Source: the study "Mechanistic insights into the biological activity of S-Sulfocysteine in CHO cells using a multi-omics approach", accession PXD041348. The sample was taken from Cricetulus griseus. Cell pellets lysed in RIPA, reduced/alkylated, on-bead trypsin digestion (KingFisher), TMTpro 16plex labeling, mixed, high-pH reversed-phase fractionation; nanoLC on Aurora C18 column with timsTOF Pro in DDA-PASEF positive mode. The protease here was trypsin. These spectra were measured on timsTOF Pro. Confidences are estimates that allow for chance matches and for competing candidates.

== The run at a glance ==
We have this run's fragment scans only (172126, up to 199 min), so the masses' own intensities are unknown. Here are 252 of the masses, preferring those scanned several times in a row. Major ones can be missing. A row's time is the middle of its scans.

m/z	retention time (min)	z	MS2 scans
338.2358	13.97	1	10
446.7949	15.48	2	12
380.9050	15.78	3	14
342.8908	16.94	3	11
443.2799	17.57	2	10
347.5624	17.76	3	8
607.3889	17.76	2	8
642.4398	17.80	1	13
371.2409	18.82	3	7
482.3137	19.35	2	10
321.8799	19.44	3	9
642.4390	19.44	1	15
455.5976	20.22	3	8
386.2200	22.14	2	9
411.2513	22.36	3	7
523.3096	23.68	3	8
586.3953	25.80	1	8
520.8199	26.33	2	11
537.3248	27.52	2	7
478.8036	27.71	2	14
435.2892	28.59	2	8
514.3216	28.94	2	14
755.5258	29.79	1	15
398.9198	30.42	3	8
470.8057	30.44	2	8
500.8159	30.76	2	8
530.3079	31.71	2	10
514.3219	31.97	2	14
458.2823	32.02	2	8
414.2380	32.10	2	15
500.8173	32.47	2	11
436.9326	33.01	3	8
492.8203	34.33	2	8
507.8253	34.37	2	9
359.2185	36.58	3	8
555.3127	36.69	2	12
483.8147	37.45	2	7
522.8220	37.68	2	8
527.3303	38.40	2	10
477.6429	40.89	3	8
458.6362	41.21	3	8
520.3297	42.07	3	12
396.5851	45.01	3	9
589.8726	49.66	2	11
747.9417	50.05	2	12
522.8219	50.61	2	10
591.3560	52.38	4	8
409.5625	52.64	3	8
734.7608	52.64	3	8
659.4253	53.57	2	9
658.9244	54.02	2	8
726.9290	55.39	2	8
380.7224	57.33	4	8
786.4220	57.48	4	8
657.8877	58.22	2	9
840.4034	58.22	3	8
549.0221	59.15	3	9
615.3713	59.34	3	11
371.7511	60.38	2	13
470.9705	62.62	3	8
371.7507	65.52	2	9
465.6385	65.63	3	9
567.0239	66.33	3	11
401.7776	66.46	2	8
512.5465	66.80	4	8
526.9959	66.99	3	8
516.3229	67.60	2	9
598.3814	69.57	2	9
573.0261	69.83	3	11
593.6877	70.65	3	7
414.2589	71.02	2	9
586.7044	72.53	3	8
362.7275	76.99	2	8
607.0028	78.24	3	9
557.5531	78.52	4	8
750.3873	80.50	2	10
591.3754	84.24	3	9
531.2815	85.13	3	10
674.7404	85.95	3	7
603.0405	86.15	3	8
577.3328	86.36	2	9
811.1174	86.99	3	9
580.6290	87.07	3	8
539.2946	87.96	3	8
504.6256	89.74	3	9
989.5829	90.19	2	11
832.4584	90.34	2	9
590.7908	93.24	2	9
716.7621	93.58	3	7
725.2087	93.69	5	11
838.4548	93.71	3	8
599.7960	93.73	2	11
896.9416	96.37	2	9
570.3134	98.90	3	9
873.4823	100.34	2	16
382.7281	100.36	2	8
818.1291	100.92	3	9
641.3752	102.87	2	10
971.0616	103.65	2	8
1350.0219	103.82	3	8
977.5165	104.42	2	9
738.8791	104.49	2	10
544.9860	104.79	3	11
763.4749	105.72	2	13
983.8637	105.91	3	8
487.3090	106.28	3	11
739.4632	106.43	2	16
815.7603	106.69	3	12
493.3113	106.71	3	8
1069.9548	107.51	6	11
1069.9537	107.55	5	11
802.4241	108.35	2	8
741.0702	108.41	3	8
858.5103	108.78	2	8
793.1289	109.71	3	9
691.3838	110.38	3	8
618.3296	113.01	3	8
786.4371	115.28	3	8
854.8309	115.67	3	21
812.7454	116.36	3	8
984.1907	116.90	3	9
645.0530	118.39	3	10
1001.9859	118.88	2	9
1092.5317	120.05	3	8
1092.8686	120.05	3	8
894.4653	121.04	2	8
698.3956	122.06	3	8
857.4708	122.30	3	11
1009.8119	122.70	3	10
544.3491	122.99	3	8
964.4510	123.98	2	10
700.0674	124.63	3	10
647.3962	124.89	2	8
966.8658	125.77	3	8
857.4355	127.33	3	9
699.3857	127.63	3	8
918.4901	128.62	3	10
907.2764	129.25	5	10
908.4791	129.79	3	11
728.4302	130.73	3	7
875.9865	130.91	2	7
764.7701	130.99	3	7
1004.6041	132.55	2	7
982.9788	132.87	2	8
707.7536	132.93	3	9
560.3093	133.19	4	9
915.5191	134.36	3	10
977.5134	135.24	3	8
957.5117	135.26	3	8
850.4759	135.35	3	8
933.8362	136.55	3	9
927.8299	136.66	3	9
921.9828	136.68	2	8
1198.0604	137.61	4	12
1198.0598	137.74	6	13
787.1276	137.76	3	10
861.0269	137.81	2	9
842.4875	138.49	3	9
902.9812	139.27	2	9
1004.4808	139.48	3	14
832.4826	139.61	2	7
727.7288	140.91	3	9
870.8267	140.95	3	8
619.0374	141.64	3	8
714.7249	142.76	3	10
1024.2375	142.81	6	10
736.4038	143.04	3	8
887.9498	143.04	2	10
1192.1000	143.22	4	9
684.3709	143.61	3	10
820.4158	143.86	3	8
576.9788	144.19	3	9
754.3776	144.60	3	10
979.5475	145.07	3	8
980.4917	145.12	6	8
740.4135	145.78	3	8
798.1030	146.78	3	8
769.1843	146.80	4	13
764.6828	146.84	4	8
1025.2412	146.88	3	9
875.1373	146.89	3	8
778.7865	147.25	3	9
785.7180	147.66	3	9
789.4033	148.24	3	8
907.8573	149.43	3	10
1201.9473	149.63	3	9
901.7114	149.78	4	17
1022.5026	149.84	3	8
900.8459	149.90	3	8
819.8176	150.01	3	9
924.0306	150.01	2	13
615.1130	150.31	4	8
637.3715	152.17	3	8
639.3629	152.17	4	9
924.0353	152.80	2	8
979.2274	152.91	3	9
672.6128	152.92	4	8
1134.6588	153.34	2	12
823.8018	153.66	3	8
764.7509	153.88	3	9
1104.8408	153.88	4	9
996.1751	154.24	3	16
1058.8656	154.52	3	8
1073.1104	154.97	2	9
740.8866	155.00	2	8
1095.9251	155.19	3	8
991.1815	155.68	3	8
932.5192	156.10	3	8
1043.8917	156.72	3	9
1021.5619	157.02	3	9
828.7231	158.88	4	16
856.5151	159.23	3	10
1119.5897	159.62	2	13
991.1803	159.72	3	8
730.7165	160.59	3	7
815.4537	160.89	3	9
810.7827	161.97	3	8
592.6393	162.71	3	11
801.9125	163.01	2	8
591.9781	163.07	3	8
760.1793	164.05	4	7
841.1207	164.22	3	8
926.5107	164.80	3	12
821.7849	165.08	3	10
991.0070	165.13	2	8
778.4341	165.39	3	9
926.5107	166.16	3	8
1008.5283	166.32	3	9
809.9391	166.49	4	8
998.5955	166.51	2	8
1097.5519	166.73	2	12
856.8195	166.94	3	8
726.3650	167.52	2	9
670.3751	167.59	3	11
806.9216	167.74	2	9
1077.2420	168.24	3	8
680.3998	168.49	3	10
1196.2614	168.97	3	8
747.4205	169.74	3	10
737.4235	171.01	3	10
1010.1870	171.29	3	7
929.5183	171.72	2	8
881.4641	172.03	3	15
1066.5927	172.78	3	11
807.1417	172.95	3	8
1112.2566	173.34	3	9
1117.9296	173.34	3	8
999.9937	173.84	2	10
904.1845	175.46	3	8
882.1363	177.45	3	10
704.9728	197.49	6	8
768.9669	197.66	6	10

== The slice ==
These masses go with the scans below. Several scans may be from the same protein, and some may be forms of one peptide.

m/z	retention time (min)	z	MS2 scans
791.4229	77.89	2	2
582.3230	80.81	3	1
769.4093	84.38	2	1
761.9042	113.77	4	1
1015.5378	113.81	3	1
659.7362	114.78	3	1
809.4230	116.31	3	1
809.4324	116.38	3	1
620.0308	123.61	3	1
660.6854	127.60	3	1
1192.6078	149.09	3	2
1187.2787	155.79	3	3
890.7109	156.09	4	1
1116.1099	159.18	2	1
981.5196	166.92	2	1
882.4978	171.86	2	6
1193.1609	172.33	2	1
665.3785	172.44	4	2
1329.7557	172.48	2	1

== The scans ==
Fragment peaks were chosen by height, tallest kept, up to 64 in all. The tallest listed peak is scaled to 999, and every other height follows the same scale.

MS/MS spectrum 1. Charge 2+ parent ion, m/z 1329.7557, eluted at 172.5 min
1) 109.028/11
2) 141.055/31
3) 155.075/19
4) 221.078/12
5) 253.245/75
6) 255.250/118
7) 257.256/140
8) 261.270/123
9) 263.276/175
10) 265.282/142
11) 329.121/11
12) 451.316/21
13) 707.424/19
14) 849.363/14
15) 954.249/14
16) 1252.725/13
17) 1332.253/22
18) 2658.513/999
Fragment ions: 451.316 (y1), 707.424 (b4), 1252.725 (y8), 2658.513 (precursor)
Proposed peptides:
  [TMTpro]-TSTILGDITSIPELADYIK[TMTpro]: 0.60
  another sequence or form: 0.40
Source protein: Fermitin family homolog 2 isoform X2 (Fermt2, A0A8C2QEF2), if the peptide is right

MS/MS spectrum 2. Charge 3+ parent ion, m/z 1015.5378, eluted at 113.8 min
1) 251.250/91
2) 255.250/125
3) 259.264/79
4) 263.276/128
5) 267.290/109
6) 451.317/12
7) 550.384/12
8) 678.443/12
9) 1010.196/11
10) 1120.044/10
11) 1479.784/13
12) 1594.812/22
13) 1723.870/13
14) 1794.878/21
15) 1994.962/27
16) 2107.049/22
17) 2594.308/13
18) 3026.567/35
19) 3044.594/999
Fragment ions: 451.317 (y1), 550.384 (y2), 678.443 (y3), 1120.044 (b16^2), 1479.784 (b9), 1594.812 (b10), 1723.870 (b11), 1794.878 (b12), 1994.962 (b14), 2594.308 (b19), 3044.594 (precursor)
Proposed peptides:
  [TMTpro]-K[TMTpro]NPGMGNGDDEAAELMQQVK[TMTpro]: 0.90
Source protein: Microtubule-associated protein RP/EB family member 1 (Mapre1, G3HE84)

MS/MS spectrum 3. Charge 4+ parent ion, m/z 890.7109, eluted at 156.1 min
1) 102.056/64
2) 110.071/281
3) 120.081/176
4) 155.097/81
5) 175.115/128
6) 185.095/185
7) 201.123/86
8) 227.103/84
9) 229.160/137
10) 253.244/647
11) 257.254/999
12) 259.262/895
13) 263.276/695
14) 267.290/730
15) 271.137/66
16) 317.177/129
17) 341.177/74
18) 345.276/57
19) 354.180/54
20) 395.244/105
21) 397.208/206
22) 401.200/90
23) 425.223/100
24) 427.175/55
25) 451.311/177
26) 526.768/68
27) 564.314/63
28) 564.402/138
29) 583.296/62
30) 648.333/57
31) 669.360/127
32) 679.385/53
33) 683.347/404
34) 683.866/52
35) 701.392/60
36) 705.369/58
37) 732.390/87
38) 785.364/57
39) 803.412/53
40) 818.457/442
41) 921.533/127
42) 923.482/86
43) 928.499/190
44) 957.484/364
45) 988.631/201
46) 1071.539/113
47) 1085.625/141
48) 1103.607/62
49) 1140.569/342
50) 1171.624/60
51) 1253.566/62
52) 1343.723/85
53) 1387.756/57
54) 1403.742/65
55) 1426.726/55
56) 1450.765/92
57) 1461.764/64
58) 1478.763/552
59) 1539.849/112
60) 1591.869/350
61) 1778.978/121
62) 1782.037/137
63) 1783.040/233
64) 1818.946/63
Fragment ions: 102.056 (Imm-E), 110.071 (Imm-H), 564.314 (b2), 683.347 (b9^2), 928.499 (b5), 957.484 (y8), 1071.539 (y9), 1140.569 (b7), 1461.764 (b10-NH3), 1478.763 (b10), 1591.869 (b11)
Proposed peptides:
  [TMTpro]-MQHLNPDPQLIPEQITTDINPEC[Carbamidomethyl]LVSPR: 0.90
Source protein: Fermitin family homolog 2 isoform X2 (Fermt2, A0A8C2QEF2)

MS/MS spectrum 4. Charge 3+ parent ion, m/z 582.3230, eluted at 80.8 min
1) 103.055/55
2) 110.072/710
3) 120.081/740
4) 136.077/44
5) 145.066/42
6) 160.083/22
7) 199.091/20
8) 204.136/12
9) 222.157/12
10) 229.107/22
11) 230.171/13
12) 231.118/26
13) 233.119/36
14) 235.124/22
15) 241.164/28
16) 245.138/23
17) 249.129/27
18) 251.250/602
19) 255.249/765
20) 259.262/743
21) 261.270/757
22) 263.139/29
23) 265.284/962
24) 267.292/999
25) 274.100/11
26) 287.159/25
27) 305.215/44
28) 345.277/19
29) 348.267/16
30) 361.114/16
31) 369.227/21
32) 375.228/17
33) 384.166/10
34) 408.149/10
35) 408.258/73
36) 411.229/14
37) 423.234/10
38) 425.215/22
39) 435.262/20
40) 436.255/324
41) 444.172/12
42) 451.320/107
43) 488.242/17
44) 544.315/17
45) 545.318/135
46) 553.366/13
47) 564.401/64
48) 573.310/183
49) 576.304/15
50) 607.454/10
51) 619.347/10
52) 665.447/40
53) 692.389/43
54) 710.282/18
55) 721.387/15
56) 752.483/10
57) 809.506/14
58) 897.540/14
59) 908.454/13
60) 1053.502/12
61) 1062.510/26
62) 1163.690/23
Fragment ions: 110.072 (Imm-H), 120.081 (Imm-F), 287.159 (b2^2), 305.215 (whole tag), 408.258 (a1), 425.215 (b4^2), 436.255 (b1), 451.320 (y1), 488.242 (b6-H2O^2), 545.318 (a2), 564.401 (y2), 573.310 (b2), 665.447 (y3), 692.389 (a3), 752.483 (y4), 809.506 (y5), 1062.510 (b7-H2O)
Proposed peptides:
  [TMTpro]-MHFESGSTLK[TMTpro]: 0.99
Source protein: Ubiquitin carboxyl-terminal hydrolase (A0A8C2QH26)

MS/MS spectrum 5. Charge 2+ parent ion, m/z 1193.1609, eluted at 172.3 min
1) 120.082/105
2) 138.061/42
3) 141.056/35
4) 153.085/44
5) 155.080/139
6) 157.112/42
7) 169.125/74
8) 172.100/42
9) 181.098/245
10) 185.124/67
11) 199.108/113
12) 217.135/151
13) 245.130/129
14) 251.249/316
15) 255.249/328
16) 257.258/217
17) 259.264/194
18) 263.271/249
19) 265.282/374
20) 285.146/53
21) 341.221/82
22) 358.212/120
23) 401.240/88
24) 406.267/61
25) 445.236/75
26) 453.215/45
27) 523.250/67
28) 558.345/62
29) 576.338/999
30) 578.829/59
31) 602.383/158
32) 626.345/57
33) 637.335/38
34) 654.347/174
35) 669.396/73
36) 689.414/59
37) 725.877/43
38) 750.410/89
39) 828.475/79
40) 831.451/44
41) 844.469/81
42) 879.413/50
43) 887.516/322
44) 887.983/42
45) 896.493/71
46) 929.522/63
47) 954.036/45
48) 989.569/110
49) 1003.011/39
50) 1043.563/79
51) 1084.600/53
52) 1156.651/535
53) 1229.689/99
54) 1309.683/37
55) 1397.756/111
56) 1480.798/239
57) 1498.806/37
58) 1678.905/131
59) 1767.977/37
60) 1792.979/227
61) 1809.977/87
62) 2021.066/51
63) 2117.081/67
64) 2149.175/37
Fragment ions: 602.383 (b3), 887.516 (y5), 1397.756 (b11), 1480.798 (b12-H2O), 1498.806 (b12)
Proposed peptides:
  [TMTpro]-VTPINDLPGADTSSYVK[TMTpro]: 0.30
  another sequence or form: 0.70
Source protein: Adducin 3 (LOC100754769, A0A8C2M9D6), if the peptide is right

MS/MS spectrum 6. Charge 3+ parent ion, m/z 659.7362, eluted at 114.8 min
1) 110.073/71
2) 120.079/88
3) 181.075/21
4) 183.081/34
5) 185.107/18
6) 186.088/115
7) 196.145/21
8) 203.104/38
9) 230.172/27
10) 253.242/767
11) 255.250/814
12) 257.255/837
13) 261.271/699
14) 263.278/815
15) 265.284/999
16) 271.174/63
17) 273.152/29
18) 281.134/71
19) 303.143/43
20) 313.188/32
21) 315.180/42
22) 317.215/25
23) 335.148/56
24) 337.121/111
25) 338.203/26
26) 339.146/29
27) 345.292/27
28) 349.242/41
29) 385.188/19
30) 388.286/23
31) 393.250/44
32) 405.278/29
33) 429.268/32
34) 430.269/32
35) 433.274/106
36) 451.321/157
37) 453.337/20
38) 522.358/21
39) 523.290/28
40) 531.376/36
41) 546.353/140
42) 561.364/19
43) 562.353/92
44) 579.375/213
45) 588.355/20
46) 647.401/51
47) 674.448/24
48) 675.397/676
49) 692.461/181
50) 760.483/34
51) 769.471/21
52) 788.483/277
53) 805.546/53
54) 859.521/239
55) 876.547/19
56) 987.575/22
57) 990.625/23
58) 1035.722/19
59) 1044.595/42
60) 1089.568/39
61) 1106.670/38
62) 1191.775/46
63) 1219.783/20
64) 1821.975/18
Fragment ions: 313.188 (int(IAQ)), 405.278 (a1), 433.274 (b1), 451.321 (y1), 546.353 (b2), 561.364 (y2-H2O), 562.353 (y2-NH3), 579.375 (y2), 647.401 (a3), 674.448 (y3-H2O), 675.397 (b3), 692.461 (y3), 760.483 (a4), 788.483 (b4), 805.546 (y4), 859.521 (b5), 987.575 (b6), 990.625 (y6), 1044.595 (b7)
Proposed peptides:
  [TMTpro]-QLEIAQGQILQK[TMTpro]: 0.99
Source protein: Macoilin (Maco1, A0A8C2QPT0)

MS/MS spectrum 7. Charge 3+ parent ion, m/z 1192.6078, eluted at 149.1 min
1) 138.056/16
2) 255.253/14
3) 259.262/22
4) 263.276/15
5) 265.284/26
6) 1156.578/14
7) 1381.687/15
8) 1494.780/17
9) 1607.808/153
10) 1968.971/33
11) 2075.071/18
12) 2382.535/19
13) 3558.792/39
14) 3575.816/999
Fragment ions: 1156.578 (b7), 1381.687 (b9), 1494.780 (b10), 1968.971 (y17), 2075.071 (b15), 3575.816 (precursor)
Proposed peptides:
  [TMTpro]-M[Oxidation]QHLNPDPQLIPEQITTDINPEC[Carbamidomethyl]LVSPR: 0.60
  another sequence or form: 0.40
Source protein: Fermitin family homolog 2 isoform X2 (Fermt2, A0A8C2QEF2), if the peptide is right

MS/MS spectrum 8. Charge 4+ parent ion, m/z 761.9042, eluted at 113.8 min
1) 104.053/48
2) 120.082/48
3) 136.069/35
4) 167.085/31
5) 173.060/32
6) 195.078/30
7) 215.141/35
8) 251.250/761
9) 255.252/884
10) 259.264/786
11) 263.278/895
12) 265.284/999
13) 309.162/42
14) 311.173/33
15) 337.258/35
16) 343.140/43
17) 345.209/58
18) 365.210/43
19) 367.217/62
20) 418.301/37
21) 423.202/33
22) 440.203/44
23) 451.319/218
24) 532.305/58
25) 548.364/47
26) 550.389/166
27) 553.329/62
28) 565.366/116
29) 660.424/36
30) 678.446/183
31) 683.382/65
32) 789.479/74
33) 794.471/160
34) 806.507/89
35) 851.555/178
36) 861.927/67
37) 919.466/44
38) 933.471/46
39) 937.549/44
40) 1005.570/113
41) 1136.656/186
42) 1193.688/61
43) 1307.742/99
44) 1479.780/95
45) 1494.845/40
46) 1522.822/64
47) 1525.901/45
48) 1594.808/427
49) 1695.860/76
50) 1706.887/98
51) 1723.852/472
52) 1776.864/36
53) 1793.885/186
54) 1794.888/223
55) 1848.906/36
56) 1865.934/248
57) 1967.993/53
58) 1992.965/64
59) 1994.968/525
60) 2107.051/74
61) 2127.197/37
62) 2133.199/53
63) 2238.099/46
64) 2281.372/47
The same neutral mass as scan 2, in a different charge state and at about the same time. Recurring here: that scan's b9, b10, b11, b12, b14, y1, y2 and y3.
Fragment ions: 104.053 (Imm-M), 343.140 (int(PGMG)), 451.319 (y1), 550.389 (y2), 678.446 (y3), 789.479 (y4-NH3), 806.507 (y4), 851.555 (b2), 933.471 (b13^2), 937.549 (y5), 1136.656 (b5), 1193.688 (b6), 1307.742 (b7), 1479.780 (b9), 1594.808 (b10), 1695.860 (a11), 1723.852 (b11), 1776.864 (b12-H2O), 1794.888 (b12), 1848.906 (b13-NH3), 1865.934 (b13), 1994.968 (b14)
Proposed peptides:
  [TMTpro]-K[TMTpro]NPGMGNGDDEAAELMQQVK[TMTpro]: 0.99
Source protein: Microtubule-associated protein RP/EB family member 1 (Mapre1, G3HE84)

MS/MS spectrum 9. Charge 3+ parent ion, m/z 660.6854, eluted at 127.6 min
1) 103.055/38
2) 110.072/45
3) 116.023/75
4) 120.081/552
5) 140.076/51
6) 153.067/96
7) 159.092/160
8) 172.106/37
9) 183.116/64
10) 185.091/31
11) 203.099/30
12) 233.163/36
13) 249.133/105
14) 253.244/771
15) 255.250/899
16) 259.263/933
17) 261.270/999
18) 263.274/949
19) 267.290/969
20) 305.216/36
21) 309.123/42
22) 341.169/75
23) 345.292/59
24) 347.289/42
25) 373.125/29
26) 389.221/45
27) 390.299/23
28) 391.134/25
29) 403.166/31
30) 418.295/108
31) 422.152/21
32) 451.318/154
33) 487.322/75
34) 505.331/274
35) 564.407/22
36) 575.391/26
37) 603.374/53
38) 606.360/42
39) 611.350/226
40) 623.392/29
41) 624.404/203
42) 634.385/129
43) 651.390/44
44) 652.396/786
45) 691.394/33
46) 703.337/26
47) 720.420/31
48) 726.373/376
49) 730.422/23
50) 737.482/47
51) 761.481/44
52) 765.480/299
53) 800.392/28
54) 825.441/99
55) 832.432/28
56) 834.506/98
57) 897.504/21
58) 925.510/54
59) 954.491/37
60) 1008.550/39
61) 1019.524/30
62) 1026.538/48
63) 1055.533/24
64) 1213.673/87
Fragment ions: 120.081 (Imm-F), 305.216 (whole tag), 390.299 (a1), 418.295 (b1), 451.318 (y1), 487.322 (b2-H2O), 505.331 (b2), 611.350 (y2), 624.404 (a3), 634.385 (b3-H2O), 652.396 (b3), 726.373 (y3), 737.482 (a4), 765.480 (b4), 825.441 (y4), 925.510 (b5), 954.491 (y5), 1008.550 (b6-H2O), 1055.533 (y6)
Proposed peptides:
  [TMTpro]-LSFIC[Carbamidomethyl]TEVDC[Carbamidomethyl]K[TMTpro]: 0.99
Source protein: Fermitin family homolog 2 isoform X2 (Fermt2, A0A8C2QEF2)

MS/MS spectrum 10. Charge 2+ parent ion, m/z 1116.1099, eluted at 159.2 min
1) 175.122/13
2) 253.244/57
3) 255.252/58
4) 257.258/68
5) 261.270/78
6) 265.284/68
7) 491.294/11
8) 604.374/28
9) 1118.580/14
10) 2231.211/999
Fragment ions: 175.122 (y1), 491.294 (b1), 604.374 (b2), 2231.211 (precursor)
Proposed peptides:
  [TMTpro]-WLPLEANPEVTNQFLR: 0.60
  another sequence or form: 0.40
Source protein: Ubiquitin carboxyl-terminal hydrolase (A0A8C2QH26), if the peptide is right

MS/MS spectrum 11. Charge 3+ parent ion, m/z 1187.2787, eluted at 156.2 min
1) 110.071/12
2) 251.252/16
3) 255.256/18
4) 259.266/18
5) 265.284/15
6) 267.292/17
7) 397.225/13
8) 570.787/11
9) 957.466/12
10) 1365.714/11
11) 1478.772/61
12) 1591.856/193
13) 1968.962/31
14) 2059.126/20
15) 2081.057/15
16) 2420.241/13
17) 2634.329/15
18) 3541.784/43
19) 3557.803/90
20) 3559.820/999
Same neutral mass as scan 3, at another charge and at about the same time. The peaks in common include scan 3's b10, b11 and y8.
Fragment ions: 110.071 (Imm-H), 570.787 (b7^2), 957.466 (y8), 1365.714 (b9), 1478.772 (b10), 1591.856 (b11), 1968.962 (y17), 2059.126 (b15), 2420.241 (y21), 3559.820 (precursor)
Proposed peptides:
  [TMTpro]-MQHLNPDPQLIPEQITTDINPEC[Carbamidomethyl]LVSPR: 0.60
  another sequence or form: 0.40
Source protein: Fermitin family homolog 2 isoform X2 (Fermt2, A0A8C2QEF2), if the peptide is right

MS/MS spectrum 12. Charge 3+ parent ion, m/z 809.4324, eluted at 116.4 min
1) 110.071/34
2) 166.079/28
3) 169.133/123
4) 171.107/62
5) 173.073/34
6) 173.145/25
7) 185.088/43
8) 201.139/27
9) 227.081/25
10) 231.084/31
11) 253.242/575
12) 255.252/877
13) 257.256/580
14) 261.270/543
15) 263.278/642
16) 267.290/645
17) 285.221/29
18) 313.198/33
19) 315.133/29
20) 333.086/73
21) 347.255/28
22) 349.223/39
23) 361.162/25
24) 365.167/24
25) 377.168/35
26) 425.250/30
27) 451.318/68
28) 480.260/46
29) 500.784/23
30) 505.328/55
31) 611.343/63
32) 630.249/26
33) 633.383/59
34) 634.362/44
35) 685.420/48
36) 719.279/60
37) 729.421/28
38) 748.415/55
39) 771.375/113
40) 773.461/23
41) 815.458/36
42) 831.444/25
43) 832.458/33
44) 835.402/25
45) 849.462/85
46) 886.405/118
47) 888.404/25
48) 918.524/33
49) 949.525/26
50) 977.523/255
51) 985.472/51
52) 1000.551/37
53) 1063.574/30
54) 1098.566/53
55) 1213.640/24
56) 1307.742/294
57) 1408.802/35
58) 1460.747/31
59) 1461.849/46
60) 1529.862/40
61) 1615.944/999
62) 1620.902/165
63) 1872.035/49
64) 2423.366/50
Fragment ions: 110.071 (Imm-H), 451.318 (y1), 500.784 (y6^2), 685.420 (y3), 719.279 (b7), 1000.551 (y6), 1307.742 (y9), 1408.802 (y10)
Proposed peptides:
  [Acetyl]-SSDTSQAVVTTPPLPSMPHK[TMTpro]: 0.90
Source protein: Adducin 3 (LOC100754769, A0A8C2M9D6)

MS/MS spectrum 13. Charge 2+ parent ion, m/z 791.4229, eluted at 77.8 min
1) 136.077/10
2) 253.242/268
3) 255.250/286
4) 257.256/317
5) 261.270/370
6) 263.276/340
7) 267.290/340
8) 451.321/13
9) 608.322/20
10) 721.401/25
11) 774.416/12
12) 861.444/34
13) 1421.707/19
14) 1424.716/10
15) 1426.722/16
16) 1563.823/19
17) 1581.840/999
Fragment ions: 136.077 (Imm-Y), 451.321 (y1), 608.322 (b3), 721.401 (b4), 774.416 (y3), 861.444 (y4), 1581.840 (precursor)
Proposed peptides:
  [TMTpro]-DTSISC[Carbamidomethyl]YK[TMTpro]: 0.90
Source protein: Fermitin family homolog 2 isoform X2 (Fermt2, A0A8C2QEF2)

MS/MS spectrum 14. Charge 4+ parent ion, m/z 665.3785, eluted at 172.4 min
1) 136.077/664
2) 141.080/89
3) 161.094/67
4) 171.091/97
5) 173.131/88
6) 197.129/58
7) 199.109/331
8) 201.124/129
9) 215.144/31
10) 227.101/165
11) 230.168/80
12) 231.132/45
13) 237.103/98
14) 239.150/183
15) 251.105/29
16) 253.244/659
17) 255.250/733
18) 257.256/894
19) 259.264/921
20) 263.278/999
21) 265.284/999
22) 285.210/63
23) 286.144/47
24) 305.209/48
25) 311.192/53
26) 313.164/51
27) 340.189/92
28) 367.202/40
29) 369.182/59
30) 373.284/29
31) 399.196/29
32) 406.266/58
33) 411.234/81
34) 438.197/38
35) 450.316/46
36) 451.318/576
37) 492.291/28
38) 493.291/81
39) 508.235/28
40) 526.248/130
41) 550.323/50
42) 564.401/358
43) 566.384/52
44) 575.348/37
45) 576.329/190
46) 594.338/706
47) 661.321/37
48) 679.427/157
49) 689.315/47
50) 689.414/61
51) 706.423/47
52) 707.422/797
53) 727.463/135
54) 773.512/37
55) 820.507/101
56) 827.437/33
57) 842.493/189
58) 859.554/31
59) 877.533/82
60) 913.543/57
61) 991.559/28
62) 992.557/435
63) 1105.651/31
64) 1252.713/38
Fragment ions: 136.077 (Imm-Y), 406.266 (b1), 451.318 (y1), 493.291 (b2), 526.248 (int(PELAD)), 564.401 (y2), 576.329 (b3-H2O), 594.338 (b3), 679.427 (a4), 689.315 (int(PELADY)), 689.414 (b4-H2O), 707.422 (b4), 727.463 (y3), 820.507 (b5), 842.493 (y4), 877.533 (b6), 913.543 (y5), 992.557 (b7), 1105.651 (b8), 1252.713 (y8)
Proposed peptides:
  [TMTpro]-TSTILGDITSIPELADYIK[TMTpro]: 0.99
Source protein: Fermitin family homolog 2 isoform X2 (Fermt2, A0A8C2QEF2)

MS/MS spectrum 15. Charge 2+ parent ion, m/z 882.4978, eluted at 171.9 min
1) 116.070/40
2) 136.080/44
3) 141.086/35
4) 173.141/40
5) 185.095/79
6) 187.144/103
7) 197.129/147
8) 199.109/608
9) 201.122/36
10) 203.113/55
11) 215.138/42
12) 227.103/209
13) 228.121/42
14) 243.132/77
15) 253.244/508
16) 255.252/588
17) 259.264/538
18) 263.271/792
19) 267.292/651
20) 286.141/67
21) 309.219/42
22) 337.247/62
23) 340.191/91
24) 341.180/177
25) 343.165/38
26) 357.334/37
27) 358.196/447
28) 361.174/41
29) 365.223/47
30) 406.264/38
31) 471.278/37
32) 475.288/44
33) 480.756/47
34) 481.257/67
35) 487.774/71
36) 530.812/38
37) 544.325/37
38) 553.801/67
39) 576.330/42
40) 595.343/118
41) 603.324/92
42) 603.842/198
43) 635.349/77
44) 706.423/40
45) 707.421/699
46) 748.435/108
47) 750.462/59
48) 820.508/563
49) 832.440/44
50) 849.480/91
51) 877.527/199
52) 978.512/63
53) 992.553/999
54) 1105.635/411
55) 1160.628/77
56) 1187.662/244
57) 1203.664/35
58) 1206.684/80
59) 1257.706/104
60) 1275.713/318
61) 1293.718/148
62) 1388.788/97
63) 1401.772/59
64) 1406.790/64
Compared with scan 14, this peptide measures about 894.50 Da lighter. Recurring here: that scan's b1, b4, b5, b6, b7 and b8.
Fragment ions: 243.132 (y2-H2O), 286.141 (int(LGD)), 358.196 (y3), 406.264 (b1), 471.278 (y4), 576.330 (b3-H2O), 707.421 (b4), 820.508 (b5), 877.527 (b6), 992.553 (b7), 1105.635 (b8), 1206.684 (b9), 1275.713 (b10-H2O), 1293.718 (b10), 1388.788 (b11-H2O), 1406.790 (b11)
Proposed peptides:
  [TMTpro]-TSTILGDITSIPEL: 0.99
Source protein: Fermitin family homolog 2 isoform X2 (Fermt2, A0A8C2QEF2)

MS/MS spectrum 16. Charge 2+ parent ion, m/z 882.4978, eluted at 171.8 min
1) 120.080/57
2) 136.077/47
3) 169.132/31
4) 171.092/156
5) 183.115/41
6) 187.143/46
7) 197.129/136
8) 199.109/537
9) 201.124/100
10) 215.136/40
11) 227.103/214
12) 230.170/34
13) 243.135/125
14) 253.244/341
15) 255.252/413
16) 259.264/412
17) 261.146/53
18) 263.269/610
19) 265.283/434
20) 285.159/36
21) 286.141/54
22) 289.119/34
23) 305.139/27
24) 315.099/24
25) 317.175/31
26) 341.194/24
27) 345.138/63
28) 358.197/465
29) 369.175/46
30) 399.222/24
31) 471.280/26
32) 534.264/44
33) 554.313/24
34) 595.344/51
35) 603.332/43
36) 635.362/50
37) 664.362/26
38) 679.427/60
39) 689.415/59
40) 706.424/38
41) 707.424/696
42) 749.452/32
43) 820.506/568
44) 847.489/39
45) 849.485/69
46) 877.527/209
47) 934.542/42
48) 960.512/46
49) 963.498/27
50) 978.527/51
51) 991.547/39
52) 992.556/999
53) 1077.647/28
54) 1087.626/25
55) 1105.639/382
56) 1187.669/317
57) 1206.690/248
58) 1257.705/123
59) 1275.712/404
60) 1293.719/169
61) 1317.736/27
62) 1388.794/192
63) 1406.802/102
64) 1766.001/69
Same precursor as scan 15 and at about the same time. The peaks in common include scan 15's b6, b7, b8, b9, b10, b11, y3 and y4.
Fragment ions: 199.109 (int(PE-CO)), 201.124 (int(SI)), 227.103 (int(PE)), 243.135 (y2-H2O), 261.146 (y2), 286.141 (int(LGD)), 358.197 (y3), 399.222 (int(ILGD)), 471.280 (y4), 679.427 (a4), 689.415 (b4-H2O), 707.424 (b4), 820.506 (b5), 877.527 (b6), 992.556 (b7), 1077.647 (a8), 1087.626 (b8-H2O), 1105.639 (b8), 1206.690 (b9), 1275.712 (b10-H2O), 1293.719 (b10), 1388.794 (b11-H2O), 1406.802 (b11)
Proposed peptides:
  [TMTpro]-TSTILGDITSIPEL: 0.99
Source protein: Fermitin family homolog 2 isoform X2 (Fermt2, A0A8C2QEF2)

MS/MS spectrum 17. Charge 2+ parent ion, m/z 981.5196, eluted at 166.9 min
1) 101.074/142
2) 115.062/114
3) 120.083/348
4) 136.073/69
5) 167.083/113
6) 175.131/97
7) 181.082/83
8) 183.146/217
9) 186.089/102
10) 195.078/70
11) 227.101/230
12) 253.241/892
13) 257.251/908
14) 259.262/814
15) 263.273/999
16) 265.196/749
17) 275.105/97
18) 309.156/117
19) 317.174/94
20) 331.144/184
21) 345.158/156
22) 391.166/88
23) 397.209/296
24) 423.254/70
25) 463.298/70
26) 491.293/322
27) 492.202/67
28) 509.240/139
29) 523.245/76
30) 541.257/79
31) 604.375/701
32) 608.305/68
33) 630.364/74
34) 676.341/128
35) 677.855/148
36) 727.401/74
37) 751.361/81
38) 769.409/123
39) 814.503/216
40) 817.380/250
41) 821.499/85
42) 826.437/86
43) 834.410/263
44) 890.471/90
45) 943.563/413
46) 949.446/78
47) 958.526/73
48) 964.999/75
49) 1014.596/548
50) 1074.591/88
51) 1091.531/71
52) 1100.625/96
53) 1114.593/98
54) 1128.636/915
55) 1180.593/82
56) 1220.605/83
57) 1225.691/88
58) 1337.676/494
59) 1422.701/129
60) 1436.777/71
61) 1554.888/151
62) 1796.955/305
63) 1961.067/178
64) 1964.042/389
Fragment ions: 120.083 (Imm-F), 391.166 (y3-NH3), 463.298 (a1), 491.293 (b1), 492.202 (y4-NH3), 509.240 (y4), 604.375 (b2), 608.305 (y5), 814.503 (b4), 817.380 (y7-NH3), 834.410 (y7), 943.563 (b5), 1014.596 (b6), 1128.636 (b7), 1225.691 (b8), 1436.777 (b10-NH3), 1796.955 (b13)
Proposed peptides:
  [TMTpro]-WLPLEANPEVTNQF: 0.99
Source protein: Ubiquitin carboxyl-terminal hydrolase (A0A8C2QH26)

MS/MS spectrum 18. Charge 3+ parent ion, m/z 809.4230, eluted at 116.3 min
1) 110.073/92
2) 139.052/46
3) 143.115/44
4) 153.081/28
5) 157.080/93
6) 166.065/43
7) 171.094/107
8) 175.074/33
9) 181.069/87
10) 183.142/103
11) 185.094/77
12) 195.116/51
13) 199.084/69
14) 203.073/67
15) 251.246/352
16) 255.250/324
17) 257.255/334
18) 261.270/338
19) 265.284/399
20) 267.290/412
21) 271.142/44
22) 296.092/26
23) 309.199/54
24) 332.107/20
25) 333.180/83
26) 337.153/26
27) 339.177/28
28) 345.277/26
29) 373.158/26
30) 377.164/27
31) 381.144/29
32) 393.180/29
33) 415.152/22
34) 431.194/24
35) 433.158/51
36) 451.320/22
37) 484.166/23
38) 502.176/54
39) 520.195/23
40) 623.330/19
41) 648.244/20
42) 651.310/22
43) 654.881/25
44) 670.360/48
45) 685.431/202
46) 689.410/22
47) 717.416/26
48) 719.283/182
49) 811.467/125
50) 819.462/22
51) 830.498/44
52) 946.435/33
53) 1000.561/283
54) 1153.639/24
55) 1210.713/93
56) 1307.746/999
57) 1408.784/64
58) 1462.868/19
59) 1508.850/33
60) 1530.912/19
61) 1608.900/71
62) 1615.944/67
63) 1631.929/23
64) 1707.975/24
The same precursor as scan 12 and at about the same time. The peaks in common include scan 12's b7, y1, y3, y6, y9 and y10.
Fragment ions: 110.073 (Imm-H), 332.107 (b3), 415.152 (b4-H2O), 433.158 (b4), 451.320 (y1), 502.176 (b5-H2O), 520.195 (b5), 648.244 (b6), 685.431 (y3), 719.283 (b7), 1000.561 (y6), 1210.713 (y8), 1307.746 (y9), 1408.784 (y10), 1608.900 (y12), 1707.975 (y13)
Proposed peptides:
  [Acetyl]-SSDTSQAVVTTPPLPSMPHK[TMTpro]: 0.99
Source protein: Adducin 3 (LOC100754769, A0A8C2M9D6)

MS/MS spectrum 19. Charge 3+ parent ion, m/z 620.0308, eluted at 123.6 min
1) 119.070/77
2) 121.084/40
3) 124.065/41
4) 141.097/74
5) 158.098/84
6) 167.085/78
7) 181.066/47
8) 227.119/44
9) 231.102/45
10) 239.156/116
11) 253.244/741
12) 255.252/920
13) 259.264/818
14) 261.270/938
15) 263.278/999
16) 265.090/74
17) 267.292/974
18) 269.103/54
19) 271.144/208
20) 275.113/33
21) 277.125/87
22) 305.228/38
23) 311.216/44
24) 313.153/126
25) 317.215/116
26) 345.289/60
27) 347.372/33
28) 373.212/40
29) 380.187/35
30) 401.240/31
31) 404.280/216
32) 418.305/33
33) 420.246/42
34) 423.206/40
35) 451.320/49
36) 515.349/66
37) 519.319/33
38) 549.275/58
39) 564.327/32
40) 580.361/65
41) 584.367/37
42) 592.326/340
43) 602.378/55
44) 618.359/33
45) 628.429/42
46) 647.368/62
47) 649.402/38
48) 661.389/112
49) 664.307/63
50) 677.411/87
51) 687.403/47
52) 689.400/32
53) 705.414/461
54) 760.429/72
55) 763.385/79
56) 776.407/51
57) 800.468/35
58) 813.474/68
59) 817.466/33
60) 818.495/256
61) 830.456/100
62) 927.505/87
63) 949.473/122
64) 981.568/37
Fragment ions: 420.246 (b1), 451.320 (y1), 564.327 (a3), 580.361 (y2), 592.326 (b3), 677.411 (a4), 687.403 (b4-H2O), 705.414 (b4), 818.495 (b5), 830.456 (y4), 927.505 (y5)
Proposed peptides:
  [TMTpro]-DATLLLPSYEK[TMTpro]: 0.99
Source protein: E3 ubiquitin-protein ligase (Dtx3, A0A9J7H828)

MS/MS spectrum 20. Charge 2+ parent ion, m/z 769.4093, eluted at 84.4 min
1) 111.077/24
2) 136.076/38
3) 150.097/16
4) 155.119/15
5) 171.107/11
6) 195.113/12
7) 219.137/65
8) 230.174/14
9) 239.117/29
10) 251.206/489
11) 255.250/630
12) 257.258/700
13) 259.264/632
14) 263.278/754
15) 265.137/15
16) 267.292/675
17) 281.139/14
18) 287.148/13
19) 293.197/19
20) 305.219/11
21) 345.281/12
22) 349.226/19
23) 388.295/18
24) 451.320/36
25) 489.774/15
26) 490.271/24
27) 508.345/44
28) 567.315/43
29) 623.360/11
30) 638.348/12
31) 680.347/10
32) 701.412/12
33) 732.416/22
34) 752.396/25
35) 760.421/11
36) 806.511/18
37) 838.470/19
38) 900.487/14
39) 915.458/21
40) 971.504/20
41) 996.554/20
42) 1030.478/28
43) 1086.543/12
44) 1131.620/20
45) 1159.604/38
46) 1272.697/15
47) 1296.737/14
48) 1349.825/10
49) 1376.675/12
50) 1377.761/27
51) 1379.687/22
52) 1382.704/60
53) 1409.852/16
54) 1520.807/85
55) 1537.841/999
Fragment ions: 136.076 (Imm-Y), 451.320 (y1), 508.345 (y2), 567.315 (b2), 623.360 (y3), 638.348 (b3), 752.396 (b4), 900.487 (y5), 915.458 (b5), 971.504 (y6), 1030.478 (b6), 1086.543 (y7)
Proposed peptides:
  [TMTpro]-FDANYDGK[TMTpro]: 0.85
  another sequence or form: 0.15
Source protein: Microtubule-associated protein RP/EB family member 1 (Mapre1, G3HE84)

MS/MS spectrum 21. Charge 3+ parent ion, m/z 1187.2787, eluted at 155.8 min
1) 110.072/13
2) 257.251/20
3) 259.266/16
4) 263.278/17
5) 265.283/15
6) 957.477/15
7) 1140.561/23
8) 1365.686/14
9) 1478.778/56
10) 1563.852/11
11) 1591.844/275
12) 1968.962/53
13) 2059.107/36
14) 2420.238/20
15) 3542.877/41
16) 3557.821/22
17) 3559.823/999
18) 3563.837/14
The same neutral mass as scan 3, at another charge and at about the same time. Recurring here: that scan's b7, b10, b11 and y8.
Fragment ions: 110.072 (Imm-H), 957.477 (y8), 1140.561 (b7), 1365.686 (b9), 1478.778 (b10), 1563.852 (a11), 1591.844 (b11), 1968.962 (y17), 2059.107 (b15), 2420.238 (y21), 3559.823 (precursor)
Proposed peptides:
  [TMTpro]-MQHLNPDPQLIPEQITTDINPEC[Carbamidomethyl]LVSPR: 0.60
  another sequence or form: 0.40
Source protein: Fermitin family homolog 2 isoform X2 (Fermt2, A0A8C2QEF2), if the peptide is right

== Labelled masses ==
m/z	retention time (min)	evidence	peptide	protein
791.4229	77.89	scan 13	[TMTpro]-DTSISC[Carbamidomethyl]YK[TMTpro]	Fermt2
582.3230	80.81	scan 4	[TMTpro]-MHFESGSTLK[TMTpro]	Ubiquitin carboxyl-terminal hydrolase (A0A8C2QH26)
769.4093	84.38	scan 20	[TMTpro]-FDANYDGK[TMTpro]	Mapre1
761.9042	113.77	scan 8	[TMTpro]-K[TMTpro]NPGMGNGDDEAAELMQQVK[TMTpro]	Mapre1
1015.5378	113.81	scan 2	[TMTpro]-K[TMTpro]NPGMGNGDDEAAELMQQVK[TMTpro]	Mapre1
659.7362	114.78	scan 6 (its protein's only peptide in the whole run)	[TMTpro]-QLEIAQGQILQK[TMTpro]	Maco1 (rests on one peptide)
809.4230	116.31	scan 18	[Acetyl]-SSDTSQAVVTTPPLPSMPHK[TMTpro]	Adducin 3 (A0A8C2M9D6)
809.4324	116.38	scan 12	[Acetyl]-SSDTSQAVVTTPPLPSMPHK[TMTpro]	Adducin 3 (A0A8C2M9D6)
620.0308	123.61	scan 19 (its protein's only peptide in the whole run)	[TMTpro]-DATLLLPSYEK[TMTpro]	Dtx3 (rests on one peptide)
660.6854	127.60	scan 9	[TMTpro]-LSFIC[Carbamidomethyl]TEVDC[Carbamidomethyl]K[TMTpro]	Fermt2
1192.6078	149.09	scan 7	[TMTpro]-M[Oxidation]QHLNPDPQLIPEQITTDINPEC[Carbamidomethyl]LVSPR (uncertain)	Fermt2, if the peptide is right
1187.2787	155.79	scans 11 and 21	[TMTpro]-MQHLNPDPQLIPEQITTDINPEC[Carbamidomethyl]LVSPR (uncertain)	Fermt2, if the peptide is right
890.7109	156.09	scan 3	[TMTpro]-MQHLNPDPQLIPEQITTDINPEC[Carbamidomethyl]LVSPR	Fermt2
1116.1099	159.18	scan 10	[TMTpro]-WLPLEANPEVTNQFLR (uncertain)	Ubiquitin carboxyl-terminal hydrolase (A0A8C2QH26), if the peptide is right
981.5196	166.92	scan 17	[TMTpro]-WLPLEANPEVTNQF	Ubiquitin carboxyl-terminal hydrolase (A0A8C2QH26)
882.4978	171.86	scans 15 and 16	[TMTpro]-TSTILGDITSIPEL	Fermt2
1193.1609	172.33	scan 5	[TMTpro]-VTPINDLPGADTSSYVK[TMTpro] (only a guess)	Adducin 3 (A0A8C2M9D6), if the peptide is right
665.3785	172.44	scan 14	[TMTpro]-TSTILGDITSIPELADYIK[TMTpro]	Fermt2
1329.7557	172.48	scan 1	[TMTpro]-TSTILGDITSIPELADYIK[TMTpro] (uncertain)	Fermt2, if the peptide is right

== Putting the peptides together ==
- Scans 2, 8 and 20: 2 peptides of Microtubule-associated protein RP/EB family member 1 (Mapre1, G3HE84). These scans cover residues 115-122 and 182-201 of its 268 residues.
- Scans 3, 9, 13, 14, 15 and 16: 5 peptides of Fermitin family homolog 2 isoform X2 (Fermt2, A0A8C2QEF2). These scans cover residues 373-391, 412-419, 509-536 and 645-655 of its 691 residues. Scans 1, 7, 11 and 21 may belong here too.
- Scans 4 and 17: 2 peptides of Ubiquitin carboxyl-terminal hydrolase (A0A8C2QH26). These scans cover residues 6-19 and 111-120 of its 230 residues. Scan 10 may belong here too.